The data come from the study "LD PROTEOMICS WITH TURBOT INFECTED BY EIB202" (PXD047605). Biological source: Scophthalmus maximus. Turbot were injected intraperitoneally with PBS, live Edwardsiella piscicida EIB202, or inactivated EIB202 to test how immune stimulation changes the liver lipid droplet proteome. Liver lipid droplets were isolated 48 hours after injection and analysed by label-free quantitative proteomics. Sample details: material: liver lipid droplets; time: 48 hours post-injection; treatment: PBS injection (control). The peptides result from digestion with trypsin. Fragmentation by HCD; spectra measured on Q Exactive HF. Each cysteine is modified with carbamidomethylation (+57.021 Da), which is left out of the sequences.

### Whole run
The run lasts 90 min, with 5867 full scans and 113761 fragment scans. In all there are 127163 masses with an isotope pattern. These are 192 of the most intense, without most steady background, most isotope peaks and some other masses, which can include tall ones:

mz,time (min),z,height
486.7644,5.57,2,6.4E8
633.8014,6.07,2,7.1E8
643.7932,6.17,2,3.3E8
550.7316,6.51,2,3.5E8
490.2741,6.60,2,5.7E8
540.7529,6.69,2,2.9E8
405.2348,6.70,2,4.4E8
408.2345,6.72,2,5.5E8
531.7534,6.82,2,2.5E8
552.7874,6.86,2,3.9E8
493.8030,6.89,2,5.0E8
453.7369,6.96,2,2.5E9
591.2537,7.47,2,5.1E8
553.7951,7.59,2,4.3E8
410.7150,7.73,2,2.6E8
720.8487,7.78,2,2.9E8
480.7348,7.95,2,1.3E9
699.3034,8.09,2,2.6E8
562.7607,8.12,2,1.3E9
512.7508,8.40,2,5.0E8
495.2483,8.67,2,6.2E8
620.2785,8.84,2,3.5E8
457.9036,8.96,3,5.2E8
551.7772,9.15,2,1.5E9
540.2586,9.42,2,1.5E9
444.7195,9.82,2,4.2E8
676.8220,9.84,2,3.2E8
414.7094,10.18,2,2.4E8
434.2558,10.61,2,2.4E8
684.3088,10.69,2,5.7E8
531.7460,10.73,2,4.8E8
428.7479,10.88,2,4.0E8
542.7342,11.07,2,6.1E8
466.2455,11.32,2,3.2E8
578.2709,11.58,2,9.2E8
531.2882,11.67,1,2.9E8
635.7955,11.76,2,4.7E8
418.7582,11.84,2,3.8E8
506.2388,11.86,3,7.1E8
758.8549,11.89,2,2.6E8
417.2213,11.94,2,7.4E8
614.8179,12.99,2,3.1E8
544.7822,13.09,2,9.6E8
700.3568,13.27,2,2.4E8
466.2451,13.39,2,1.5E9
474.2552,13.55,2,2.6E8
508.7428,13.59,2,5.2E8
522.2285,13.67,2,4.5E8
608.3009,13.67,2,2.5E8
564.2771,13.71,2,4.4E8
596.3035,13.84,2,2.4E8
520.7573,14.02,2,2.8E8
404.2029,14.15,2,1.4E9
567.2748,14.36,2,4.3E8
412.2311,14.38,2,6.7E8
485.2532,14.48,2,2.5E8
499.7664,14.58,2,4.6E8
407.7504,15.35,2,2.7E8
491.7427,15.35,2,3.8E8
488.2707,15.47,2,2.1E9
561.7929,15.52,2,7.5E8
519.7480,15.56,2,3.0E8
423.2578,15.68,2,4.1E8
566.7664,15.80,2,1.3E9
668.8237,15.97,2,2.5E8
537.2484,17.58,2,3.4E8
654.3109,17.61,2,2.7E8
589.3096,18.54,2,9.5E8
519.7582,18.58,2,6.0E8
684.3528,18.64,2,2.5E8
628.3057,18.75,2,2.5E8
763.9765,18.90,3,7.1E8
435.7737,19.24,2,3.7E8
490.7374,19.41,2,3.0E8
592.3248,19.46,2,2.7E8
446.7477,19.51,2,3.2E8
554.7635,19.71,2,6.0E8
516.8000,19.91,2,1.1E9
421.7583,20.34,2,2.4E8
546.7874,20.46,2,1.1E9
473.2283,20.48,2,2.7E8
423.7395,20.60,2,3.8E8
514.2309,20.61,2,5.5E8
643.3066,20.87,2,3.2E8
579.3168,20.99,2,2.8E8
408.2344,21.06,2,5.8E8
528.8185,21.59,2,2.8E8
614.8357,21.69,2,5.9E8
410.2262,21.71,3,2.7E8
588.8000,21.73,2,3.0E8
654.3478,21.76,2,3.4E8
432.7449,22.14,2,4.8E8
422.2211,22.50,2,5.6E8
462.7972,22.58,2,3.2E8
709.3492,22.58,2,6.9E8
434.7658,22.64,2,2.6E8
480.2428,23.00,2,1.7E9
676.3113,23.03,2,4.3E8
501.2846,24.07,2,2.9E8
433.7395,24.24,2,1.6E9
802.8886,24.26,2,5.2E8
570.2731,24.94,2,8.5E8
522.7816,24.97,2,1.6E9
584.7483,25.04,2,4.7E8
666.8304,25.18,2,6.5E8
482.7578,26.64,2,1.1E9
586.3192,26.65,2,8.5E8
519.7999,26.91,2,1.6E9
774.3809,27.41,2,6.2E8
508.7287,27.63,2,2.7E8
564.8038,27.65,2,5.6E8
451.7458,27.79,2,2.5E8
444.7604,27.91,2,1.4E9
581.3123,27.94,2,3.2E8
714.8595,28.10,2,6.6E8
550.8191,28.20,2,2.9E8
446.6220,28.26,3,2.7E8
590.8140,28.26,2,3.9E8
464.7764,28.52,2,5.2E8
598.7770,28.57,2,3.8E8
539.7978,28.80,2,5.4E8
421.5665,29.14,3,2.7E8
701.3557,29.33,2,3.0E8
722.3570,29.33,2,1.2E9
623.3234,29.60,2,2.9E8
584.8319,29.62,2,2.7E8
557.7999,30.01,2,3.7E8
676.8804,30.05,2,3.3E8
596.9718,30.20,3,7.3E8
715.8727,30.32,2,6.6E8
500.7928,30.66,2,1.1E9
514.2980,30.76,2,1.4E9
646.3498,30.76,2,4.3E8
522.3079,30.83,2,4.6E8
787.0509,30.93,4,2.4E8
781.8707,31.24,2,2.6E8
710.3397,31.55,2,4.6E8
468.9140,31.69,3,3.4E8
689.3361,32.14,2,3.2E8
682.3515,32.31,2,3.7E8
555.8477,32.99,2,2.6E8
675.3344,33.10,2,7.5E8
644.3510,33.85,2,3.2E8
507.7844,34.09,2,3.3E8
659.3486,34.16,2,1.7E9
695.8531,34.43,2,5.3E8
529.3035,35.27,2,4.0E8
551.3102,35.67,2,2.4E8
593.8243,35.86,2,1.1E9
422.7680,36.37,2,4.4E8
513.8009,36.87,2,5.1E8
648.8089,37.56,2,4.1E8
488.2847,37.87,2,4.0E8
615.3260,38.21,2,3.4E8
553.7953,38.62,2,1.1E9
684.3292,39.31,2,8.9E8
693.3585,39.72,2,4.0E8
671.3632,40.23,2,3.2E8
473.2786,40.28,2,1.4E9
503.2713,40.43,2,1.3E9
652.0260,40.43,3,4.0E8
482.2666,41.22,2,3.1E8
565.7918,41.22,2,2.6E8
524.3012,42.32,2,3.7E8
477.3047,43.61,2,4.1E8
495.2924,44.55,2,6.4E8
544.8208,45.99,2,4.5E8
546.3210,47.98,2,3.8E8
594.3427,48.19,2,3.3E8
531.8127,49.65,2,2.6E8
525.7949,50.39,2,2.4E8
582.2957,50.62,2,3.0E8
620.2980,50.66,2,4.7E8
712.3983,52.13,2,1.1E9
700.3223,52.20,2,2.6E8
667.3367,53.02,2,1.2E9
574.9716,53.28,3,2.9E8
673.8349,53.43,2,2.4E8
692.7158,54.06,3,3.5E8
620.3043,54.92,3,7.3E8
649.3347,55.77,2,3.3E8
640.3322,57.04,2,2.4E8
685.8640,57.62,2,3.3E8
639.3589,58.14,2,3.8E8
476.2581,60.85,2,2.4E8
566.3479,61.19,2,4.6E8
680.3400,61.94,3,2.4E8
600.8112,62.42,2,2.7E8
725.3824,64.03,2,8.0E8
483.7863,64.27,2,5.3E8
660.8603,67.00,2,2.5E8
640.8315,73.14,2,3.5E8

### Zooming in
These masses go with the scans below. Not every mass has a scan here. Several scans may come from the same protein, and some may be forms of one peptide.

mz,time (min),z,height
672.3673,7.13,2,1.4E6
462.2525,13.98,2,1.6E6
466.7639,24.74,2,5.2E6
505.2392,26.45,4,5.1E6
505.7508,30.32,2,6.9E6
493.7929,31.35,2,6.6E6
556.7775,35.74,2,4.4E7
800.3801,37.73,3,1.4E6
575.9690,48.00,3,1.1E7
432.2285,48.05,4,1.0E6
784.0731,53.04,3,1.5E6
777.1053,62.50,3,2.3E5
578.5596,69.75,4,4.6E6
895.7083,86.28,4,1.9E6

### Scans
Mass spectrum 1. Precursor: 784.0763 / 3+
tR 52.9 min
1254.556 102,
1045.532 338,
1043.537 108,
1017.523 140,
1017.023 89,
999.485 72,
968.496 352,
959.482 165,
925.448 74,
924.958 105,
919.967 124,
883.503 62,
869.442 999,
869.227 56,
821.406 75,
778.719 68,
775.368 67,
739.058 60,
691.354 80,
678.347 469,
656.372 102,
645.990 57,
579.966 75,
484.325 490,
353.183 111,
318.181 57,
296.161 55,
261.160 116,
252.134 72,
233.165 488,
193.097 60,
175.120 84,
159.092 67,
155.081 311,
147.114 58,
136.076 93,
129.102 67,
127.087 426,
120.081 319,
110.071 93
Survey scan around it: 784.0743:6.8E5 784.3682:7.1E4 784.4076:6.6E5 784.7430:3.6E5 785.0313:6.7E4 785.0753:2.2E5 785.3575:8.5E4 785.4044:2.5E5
Ions assigned: 110.071 -> imm. H | 120.081 -> imm. F | 127.087 -> internal GP-CO | 136.076 -> imm. Y | 155.081 -> internal GP | 175.120 -> y1 | 233.165 -> a2 | 252.134 -> internal GPP | 261.160 -> b2 | 296.161 -> internal PPT | 318.181 -> b3 | 353.183 -> internal GPPT | 484.325 -> y4 | 656.372 -> y6 | 678.347 -> y18+++ | 869.442 -> y15++ | 883.503 -> y8 | 919.967 -> y16++ | 925.448 -> b17-NH3++ | 959.482 -> y17-H2O++ | 968.496 -> y17++ | 1017.023 -> y18++ | 1017.523 -> y18++ M+1 | 1043.537 -> y9 | 1045.532 -> y19++
Sequence: FIGPPTPPYSHICQVGDPVLR 0.99

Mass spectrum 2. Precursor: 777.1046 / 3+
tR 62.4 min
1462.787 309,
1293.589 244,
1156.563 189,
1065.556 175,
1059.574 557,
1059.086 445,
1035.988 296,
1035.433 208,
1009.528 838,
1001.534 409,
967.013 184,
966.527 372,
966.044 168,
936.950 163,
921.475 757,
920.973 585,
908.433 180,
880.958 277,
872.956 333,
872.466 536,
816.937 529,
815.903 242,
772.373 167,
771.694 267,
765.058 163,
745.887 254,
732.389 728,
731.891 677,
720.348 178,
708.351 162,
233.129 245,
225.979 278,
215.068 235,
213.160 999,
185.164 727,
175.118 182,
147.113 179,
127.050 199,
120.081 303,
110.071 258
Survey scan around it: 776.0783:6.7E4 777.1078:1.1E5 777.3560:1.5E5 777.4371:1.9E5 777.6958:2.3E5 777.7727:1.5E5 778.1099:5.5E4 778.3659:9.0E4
Ions assigned: 110.071 -> imm. H | 175.118 -> y1 | 185.164 -> a2 | 213.160 -> b2 | 731.891 -> y13++ | 732.389 -> y13++ M+1 | 816.937 -> y15++ | 872.466 -> y16-NH3++ | 880.958 -> y16++ | 966.044 -> y18++ | 1001.534 -> y9 | 1009.528 -> y19++ | 1059.086 -> y20++ | 1462.787 -> y13
Sequence: VLVSGLQGLPNHIQQEALSLGR 0.90

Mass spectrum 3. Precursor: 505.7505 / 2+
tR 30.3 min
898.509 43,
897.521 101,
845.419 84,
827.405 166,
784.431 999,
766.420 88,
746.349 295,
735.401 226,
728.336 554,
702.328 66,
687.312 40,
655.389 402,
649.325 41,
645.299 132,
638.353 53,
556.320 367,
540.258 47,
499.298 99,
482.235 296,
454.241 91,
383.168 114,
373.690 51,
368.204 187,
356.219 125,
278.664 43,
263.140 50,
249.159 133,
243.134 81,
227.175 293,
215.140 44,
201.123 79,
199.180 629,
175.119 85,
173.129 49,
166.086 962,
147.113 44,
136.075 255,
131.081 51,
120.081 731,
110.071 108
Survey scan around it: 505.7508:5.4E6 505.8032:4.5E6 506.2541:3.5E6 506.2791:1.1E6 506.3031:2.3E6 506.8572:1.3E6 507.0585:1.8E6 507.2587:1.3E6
Ions assigned: 110.071 -> imm. H | 120.081 -> imm. F | 131.081 -> a2 | 136.075 -> imm. Y | 166.086 -> y1 | 173.129 -> internal TV-CO | 201.123 -> internal TV | 263.140 -> internal VY | 383.168 -> b4 | 454.241 -> a5 | 482.235 -> b5 | 645.299 -> b6 | 728.336 -> b7-H2O | 746.349 -> b7 | 827.405 -> b8-H2O | 845.419 -> b8
Sequence: SASHVYTVF 0.99

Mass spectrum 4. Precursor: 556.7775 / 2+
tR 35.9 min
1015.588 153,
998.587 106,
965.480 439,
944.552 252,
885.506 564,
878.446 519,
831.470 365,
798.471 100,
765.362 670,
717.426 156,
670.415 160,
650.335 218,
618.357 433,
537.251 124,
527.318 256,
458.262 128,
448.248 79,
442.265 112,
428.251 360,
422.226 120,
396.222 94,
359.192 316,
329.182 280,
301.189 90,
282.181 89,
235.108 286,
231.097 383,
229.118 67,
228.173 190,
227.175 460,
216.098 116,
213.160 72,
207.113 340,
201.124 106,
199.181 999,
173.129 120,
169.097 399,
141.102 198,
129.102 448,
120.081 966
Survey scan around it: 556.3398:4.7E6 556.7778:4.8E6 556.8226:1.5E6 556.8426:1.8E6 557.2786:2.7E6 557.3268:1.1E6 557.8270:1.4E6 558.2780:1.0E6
Ions assigned: 120.081 -> imm. F | 129.102 -> y1-H2O | 207.113 -> a2 | 235.108 -> b2 | 422.226 -> y4 | 537.251 -> y5 | 650.335 -> y6 | 765.362 -> y7 | 878.446 -> y8 | 965.480 -> y9
Sequence: FSIDLDTSSK 0.99

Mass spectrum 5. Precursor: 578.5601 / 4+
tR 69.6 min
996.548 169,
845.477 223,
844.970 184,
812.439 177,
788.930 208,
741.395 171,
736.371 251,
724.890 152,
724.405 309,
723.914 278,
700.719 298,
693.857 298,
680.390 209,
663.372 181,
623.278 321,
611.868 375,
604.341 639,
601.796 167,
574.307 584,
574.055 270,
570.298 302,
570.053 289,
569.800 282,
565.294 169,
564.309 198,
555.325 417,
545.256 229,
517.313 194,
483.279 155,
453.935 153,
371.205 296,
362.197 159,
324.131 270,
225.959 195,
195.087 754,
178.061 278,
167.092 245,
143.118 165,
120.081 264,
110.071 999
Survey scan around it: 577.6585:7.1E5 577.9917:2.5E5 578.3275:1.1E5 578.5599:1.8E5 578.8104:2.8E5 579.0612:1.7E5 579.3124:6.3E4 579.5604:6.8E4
Ions assigned: 110.071 -> imm. H | 167.092 -> a2 | 195.087 -> b2 | 324.131 -> b3 | 362.197 -> y6-H2O++ | 371.205 -> y6++ | 453.935 -> y12+++ | 517.313 -> y4 | 545.256 -> b10++ | 555.325 -> y10++ | 564.309 -> y20++++ | 574.055 -> precursor-H2O++++ | 574.307 -> precursor-NH3++++ | 601.796 -> b11++ | 604.341 -> y5 | 611.868 -> y11++ | 623.278 -> b6 | 663.372 -> y18+++ | 680.390 -> y12++ | 693.857 -> b13++ | 723.914 -> y13++ | 736.371 -> b7 | 741.395 -> y6 | 812.439 -> y7 | 844.970 -> y15++ | 845.477 -> y15++ M+1 | 996.548 -> y9
Sequence: GHEAEVIESHILALAHSLTQR 0.99

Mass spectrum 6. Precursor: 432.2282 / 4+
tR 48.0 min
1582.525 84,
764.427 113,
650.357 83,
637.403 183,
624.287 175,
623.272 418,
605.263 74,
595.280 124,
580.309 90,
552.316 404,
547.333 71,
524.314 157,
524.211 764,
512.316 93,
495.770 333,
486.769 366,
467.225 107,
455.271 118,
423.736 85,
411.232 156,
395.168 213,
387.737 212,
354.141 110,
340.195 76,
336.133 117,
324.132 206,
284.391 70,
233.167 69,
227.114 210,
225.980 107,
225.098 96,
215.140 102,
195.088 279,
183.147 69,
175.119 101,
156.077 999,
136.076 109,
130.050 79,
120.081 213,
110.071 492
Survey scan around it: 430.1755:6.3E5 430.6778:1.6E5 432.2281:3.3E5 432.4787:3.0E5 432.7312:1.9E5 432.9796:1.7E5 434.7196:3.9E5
Relative to scan 5, the neutral mass is about 585.33 Da lighter. Recurring here: scan 5's b2, b3 and b6. Moved by the same mass, divided by the ion's charge: that scan's y7 to 227.114 (y2 here), y12++ to 387.737 (y7++ here), y15++ to 552.316 (y10++ here).
Ions assigned: 110.071 -> imm. H | 156.077 -> y1 | 195.088 -> b2 | 225.098 -> internal SH | 227.114 -> y2 | 324.132 -> b3 | 336.133 -> internal ESH-H2O | 340.195 -> y3 | 354.141 -> internal ESH | 387.737 -> y7++ | 395.168 -> b4 | 411.232 -> y4 | 467.225 -> internal IESH | 486.769 -> y9-H2O++ | 495.770 -> y9++ | 524.211 -> b5 | 524.314 -> y5 | 552.316 -> y10++ | 595.280 -> a6 | 605.263 -> b6-H2O | 623.272 -> b6 | 637.403 -> y6
Sequence: GHEAEVIESHILALAH 0.99

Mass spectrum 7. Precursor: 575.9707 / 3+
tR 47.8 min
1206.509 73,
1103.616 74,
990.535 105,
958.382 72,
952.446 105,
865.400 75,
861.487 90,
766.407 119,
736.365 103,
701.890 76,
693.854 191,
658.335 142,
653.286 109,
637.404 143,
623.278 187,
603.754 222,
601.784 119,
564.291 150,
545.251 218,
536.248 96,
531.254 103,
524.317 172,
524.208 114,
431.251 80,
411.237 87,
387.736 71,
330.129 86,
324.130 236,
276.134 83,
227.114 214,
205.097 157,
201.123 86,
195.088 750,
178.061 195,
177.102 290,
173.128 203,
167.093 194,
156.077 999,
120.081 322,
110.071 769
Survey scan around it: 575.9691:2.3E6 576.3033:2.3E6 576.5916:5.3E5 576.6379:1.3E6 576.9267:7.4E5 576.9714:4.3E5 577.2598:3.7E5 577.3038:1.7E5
The same neutral mass as scan 6, in a different charge state and at about the same time. Shared peaks include scan 6's b5, b6, y1, y2, y4, y5, y6 and y7++.
Ions assigned: 110.071 -> imm. H | 156.077 -> y1 | 167.093 -> a2 | 195.088 -> b2 | 227.114 -> y2 | 324.130 -> b3 | 330.129 -> internal EAE | 387.736 -> y7++ | 411.237 -> y4 | 431.251 -> y8++ | 524.208 -> b5 | 524.317 -> y5 | 536.248 -> b10-H2O++ | 545.251 -> b10++ | 623.278 -> b6 | 637.404 -> y6 | 658.335 -> b12++ | 693.854 -> b13++ | 701.890 -> y13++ | 736.365 -> b7 | 766.407 -> y14++ | 861.487 -> y8 | 865.400 -> b8 | 952.446 -> b9 | 990.535 -> y9 | 1103.616 -> y10
Sequence: GHEAEVIESHILALAH 0.99

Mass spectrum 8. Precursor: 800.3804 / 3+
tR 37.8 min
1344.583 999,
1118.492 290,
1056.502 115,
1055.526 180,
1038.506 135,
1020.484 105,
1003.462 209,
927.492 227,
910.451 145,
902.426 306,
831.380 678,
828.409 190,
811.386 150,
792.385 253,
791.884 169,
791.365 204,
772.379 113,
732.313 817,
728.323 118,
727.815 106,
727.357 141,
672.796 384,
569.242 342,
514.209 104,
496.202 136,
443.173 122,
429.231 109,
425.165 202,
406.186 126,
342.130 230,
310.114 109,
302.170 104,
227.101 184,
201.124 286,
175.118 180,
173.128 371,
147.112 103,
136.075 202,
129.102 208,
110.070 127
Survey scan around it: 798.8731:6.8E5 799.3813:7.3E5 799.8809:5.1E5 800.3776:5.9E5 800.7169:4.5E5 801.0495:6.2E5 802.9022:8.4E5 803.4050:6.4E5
Ions assigned: 136.075 -> imm. Y | 173.128 -> a2 | 175.118 -> y1 | 201.124 -> b2 | 227.101 -> internal PE | 302.170 -> b3 | 342.130 -> internal PED | 406.186 -> y3 | 443.173 -> internal PEDT | 514.209 -> internal PEDTA | 569.242 -> y4 | 672.796 -> y11++ | 727.815 -> y12-H2O++ | 728.323 -> y12-H2O++ M+1 | 732.313 -> y5 | 811.386 -> b8-NH3 | 828.409 -> b8 | 831.380 -> y6 | 902.426 -> y7 | 910.451 -> b9-NH3 | 927.492 -> b9 | 1003.462 -> y8 | 1038.506 -> b10-NH3 | 1118.492 -> y9 | 1344.583 -> y11
Sequence: TVTLNGQNVQPEDTAVYYCAR 0.99

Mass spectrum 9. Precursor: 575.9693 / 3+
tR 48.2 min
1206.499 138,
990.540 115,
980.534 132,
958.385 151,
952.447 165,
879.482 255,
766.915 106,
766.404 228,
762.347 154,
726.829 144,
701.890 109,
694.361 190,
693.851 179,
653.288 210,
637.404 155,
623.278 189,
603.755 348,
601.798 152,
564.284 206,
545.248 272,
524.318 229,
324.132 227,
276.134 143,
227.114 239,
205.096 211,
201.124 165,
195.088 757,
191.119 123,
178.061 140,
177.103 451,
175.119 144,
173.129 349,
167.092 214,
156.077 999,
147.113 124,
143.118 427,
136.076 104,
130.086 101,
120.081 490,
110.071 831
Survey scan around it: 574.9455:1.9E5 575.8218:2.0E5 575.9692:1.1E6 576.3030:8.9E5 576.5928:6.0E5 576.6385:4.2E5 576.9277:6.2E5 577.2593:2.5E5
Same neutral mass as scan 6, at another charge and at about the same time. Shared peaks include scan 6's b2, b3, b6, y1, y2, y5 and y6.
Ions assigned: 110.071 -> imm. H | 156.077 -> y1 | 167.092 -> a2 | 195.088 -> b2 | 227.114 -> y2 | 324.132 -> b3 | 524.318 -> y5 | 545.248 -> b10++ | 601.798 -> b11++ | 623.278 -> b6 | 637.404 -> y6 | 693.851 -> b13++ | 701.890 -> y13++ | 766.404 -> y14++ | 952.447 -> b9 | 990.540 -> y9
Sequence: GHEAEVIESHILALAH 0.99

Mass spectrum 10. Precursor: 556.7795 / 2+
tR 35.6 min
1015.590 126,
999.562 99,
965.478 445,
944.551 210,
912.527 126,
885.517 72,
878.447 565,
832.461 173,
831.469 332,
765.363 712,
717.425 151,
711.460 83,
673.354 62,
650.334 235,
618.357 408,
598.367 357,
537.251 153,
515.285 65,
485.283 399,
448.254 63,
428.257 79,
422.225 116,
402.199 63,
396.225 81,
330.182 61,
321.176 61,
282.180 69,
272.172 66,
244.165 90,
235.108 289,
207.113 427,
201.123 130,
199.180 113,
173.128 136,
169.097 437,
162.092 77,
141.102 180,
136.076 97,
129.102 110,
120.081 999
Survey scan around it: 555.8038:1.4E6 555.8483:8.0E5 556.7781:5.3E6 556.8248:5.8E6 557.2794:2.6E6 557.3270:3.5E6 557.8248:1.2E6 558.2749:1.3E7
The same precursor as scan 4 and at about the same time. Shared peaks include that scan's b2, y4, y5, y6, y7, y8 and y9.
Ions assigned: 120.081 -> imm. F | 129.102 -> y1-H2O | 207.113 -> a2 | 235.108 -> b2 | 321.176 -> y3 | 330.182 -> b3-H2O | 422.225 -> y4 | 537.251 -> y5 | 650.334 -> y6 | 765.363 -> y7 | 878.447 -> y8 | 965.478 -> y9
Sequence: FSIDLDTSSK 0.99
Likely interfering peptide: LSSNLLGGVPR, 2+, precursor 556.83. Ions: 201.123 -> b2 | 272.172 -> y2 | 402.199 -> b4 | 485.283 -> y5 | 515.285 -> b5 | 598.367 -> y6 | 912.527 -> y9 | 999.562 -> y10

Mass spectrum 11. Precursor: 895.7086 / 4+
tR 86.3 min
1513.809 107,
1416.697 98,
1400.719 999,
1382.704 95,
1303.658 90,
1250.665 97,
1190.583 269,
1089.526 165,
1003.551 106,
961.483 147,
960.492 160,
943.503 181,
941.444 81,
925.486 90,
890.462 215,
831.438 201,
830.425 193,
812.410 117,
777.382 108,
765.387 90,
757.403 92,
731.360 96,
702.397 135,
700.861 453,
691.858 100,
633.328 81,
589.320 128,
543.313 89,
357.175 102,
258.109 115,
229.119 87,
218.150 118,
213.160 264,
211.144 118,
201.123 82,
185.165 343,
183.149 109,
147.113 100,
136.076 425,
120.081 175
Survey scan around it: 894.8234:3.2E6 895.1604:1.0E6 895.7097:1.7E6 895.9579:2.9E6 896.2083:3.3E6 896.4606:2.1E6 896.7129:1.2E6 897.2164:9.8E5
Ions assigned: 136.076 -> imm. Y | 147.113 -> y1 | 183.149 -> internal LP-CO | 185.165 -> a2 | 201.123 -> y2-NH3 | 211.144 -> internal LP | 213.160 -> b2 | 218.150 -> y2 | 229.119 -> internal VE | 258.109 -> internal EQ | 357.175 -> internal VEQ | 543.313 -> b6 | 589.320 -> y5 | 691.858 -> y12-H2O++ | 700.861 -> y12++ | 702.397 -> y6 | 757.403 -> y13++ | 812.410 -> b9-H2O | 830.425 -> b9 | 831.438 -> y7 | 925.486 -> b10-H2O | 943.503 -> b10 | 960.492 -> y8 | 1089.526 -> y9 | 1190.583 -> y10 | 1303.658 -> y11 | 1382.704 -> y12-H2O | 1400.719 -> y12 | 1416.697 -> b15-H2O | 1513.809 -> y13
Sequence: LVSSGVDTALSTSESLVEQYLPLTEEELELEAK 0.90

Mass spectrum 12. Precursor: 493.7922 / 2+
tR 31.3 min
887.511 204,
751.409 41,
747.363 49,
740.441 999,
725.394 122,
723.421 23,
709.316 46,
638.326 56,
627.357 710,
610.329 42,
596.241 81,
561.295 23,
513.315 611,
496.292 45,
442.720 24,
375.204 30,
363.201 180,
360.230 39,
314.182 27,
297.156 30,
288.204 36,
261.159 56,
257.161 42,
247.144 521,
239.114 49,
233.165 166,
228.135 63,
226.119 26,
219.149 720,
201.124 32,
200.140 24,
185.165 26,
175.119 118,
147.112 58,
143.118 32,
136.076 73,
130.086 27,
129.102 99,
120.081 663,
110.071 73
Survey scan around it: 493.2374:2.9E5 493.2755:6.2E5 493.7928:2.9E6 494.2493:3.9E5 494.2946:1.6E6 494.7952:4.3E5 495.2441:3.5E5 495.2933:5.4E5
Ions assigned: 120.081 -> imm. F | 175.119 -> y1 | 200.140 -> internal IN-CO | 219.149 -> a2 | 226.119 -> internal PQ | 228.135 -> internal IN | 233.165 -> internal FI-CO | 247.144 -> b2 | 257.161 -> y4++ | 261.159 -> internal FI | 288.204 -> y2 | 314.182 -> y5++ | 360.230 -> b3 | 375.204 -> internal FIN | 496.292 -> y4-NH3 | 513.315 -> y4 | 610.329 -> y5-NH3 | 627.357 -> y5 | 723.421 -> y6-NH3 | 740.441 -> y6 | 887.511 -> y7
Sequence: VFINPQLR 0.99

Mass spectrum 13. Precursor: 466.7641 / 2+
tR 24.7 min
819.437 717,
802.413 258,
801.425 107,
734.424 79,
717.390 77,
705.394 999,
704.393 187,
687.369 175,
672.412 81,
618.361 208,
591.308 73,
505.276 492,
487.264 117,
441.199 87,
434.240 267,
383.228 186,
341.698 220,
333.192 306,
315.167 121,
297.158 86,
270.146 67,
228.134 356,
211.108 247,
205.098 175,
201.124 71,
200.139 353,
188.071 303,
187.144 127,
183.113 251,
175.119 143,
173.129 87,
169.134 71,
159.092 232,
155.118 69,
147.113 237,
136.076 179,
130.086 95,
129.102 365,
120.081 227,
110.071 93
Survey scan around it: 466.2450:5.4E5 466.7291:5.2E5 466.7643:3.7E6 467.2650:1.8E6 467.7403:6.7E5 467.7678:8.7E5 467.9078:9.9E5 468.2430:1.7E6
Ions assigned: 129.102 -> y1-H2O | 130.086 -> y1-NH3 | 147.113 -> y1 | 159.092 -> imm. W | 173.129 -> internal SL-CO | 183.113 -> internal SL-H2O | 200.139 -> a2 | 201.124 -> internal SL | 211.108 -> b2-NH3 | 228.134 -> b2 | 297.158 -> b3-H2O | 315.167 -> b3 | 333.192 -> y2 | 434.240 -> y3 | 487.264 -> y4-H2O | 505.276 -> y4 | 618.361 -> y5 | 705.394 -> y6 | 801.425 -> y7-H2O | 802.413 -> y7-NH3 | 819.437 -> y7
Sequence: LNSLATWK 0.99

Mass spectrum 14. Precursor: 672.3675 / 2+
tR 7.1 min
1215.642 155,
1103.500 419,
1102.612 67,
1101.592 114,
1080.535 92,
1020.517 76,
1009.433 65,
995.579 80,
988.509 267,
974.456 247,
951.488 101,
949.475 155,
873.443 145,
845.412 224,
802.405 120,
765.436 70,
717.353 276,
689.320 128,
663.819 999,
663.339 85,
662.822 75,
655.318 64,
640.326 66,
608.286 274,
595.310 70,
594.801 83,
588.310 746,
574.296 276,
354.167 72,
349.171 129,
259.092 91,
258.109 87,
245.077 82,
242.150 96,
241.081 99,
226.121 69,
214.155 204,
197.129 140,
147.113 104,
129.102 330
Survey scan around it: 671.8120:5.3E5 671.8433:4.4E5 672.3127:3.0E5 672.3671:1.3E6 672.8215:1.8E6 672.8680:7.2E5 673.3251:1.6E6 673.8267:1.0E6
Ions assigned: 129.102 -> y1-H2O | 147.113 -> y1 | 226.121 -> b2-NH3 | 349.171 -> y3 | 988.509 -> y10 | 995.579 -> b10 | 1101.592 -> y11 | 1215.642 -> y12
Sequence: KNIGGANQIVSDK 0.90
Likely interfering peptide: QLEEQEPSTAGR, 2+, precursor 672.82. Ions: 242.150 -> b2 | 588.310 -> y6 | 717.353 -> y7 | 845.412 -> y8 | 974.456 -> y9 | 1103.500 -> y10

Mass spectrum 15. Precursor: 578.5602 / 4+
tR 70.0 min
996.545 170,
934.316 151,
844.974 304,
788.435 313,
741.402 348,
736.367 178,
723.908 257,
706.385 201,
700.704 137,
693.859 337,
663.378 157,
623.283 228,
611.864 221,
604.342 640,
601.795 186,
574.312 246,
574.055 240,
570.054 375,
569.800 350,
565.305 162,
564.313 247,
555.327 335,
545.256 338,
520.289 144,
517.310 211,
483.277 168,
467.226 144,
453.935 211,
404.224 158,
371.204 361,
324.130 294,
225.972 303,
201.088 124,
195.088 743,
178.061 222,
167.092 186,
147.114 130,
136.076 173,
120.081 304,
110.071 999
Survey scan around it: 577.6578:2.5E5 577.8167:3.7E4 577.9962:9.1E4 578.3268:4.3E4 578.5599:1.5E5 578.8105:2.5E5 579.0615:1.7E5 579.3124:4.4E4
The same precursor as scan 5 and at about the same time. Shared peaks include scan 5's y6++, y9, y10++, y11++, y12+++, y13++, y15++ and y18+++.
Ions assigned: 110.071 -> imm. H | 167.092 -> a2 | 195.088 -> b2 | 201.088 -> internal EA | 324.130 -> b3 | 371.204 -> y6++ | 404.224 -> y3 | 453.935 -> y12+++ | 467.226 -> internal IESH | 517.310 -> y4 | 545.256 -> b10++ | 555.327 -> y10++ | 574.055 -> precursor-H2O++++ | 574.312 -> precursor-NH3++++ | 601.795 -> b11++ | 604.342 -> y5 | 611.864 -> y11++ | 623.283 -> b6 | 663.378 -> y18+++ | 693.859 -> b13++ | 706.385 -> y19+++ | 723.908 -> y13++ | 736.367 -> b7 | 741.402 -> y6 | 788.435 -> y14++ | 844.974 -> y15++ | 996.545 -> y9
Sequence: GHEAEVIESHILALAHSLTQR 0.99

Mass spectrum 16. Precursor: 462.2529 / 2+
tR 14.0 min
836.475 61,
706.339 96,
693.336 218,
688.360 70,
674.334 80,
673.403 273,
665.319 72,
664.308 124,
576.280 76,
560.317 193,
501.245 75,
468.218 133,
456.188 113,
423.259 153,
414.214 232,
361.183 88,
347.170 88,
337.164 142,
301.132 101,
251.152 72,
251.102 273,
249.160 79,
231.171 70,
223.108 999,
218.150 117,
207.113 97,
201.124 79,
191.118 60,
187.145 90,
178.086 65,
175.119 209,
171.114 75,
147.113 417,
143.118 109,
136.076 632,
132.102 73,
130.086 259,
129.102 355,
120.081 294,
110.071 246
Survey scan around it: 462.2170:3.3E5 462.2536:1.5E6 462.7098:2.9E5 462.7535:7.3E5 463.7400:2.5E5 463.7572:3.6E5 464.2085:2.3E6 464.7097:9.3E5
Ions assigned: 110.071 -> imm. H | 129.102 -> y1-H2O | 130.086 -> y1-NH3 | 136.076 -> imm. Y | 147.113 -> y1 | 223.108 -> a2 | 251.102 -> b2 | 251.152 -> internal LH | 301.132 -> internal HY | 414.214 -> internal YLH | 423.259 -> y3 | 501.245 -> b4 | 560.317 -> y4 | 664.308 -> b5 | 673.403 -> y5
Sequence: SYLHYIK 0.99

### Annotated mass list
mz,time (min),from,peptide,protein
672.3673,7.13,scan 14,KNIGGANQIVSDK,plin2
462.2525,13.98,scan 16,SYLHYIK,pdf
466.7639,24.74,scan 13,LNSLATWK,plin2
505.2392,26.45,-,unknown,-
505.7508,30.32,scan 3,SASHVYTVF,plin2
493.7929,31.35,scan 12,VFINPQLR,pdf
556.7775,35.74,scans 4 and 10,FSIDLDTSSK,a variant or close relative of Ig-like domain-containing protein (A0A8D3AFN8)
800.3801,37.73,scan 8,TVTLNGQNVQPEDTAVYYCAR,a variant or close relative of Ig-like domain-containing protein (A0A8D3AFN8)
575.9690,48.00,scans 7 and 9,GHEAEVIESHILALAH,plin2
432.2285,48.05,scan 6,GHEAEVIESHILALAH,plin2
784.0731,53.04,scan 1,FIGPPTPPYSHICQVGDPVLR,pdf
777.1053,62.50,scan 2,VLVSGLQGLPNHIQQEALSLGR,plin2
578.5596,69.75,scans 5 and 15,GHEAEVIESHILALAHSLTQR,plin2
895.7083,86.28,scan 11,LVSSGVDTALSTSESLVEQYLPLTEEELELEAK,plin2

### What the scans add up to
- Scans 1, 12 and 16: 3 peptides of Peptide deformylase (pdf, A0A6A4TCC1). These scans cover residues 61-67, 70-90 and 166-173 of its 257 residues.
- Scans 2, 3, 5, 6, 7, 9, 11, 13, 14 and 15: 7 peptides of Perilipin (plin2, A0A8D3CW46). These scans cover residues 184-216, 277-297, 306-326 and 333-363 of its 463 residues.
- Scans 4, 8 and 10: 2 peptides of Ig-like domain-containing protein (A0A8D3AFN8) or of its close relatives.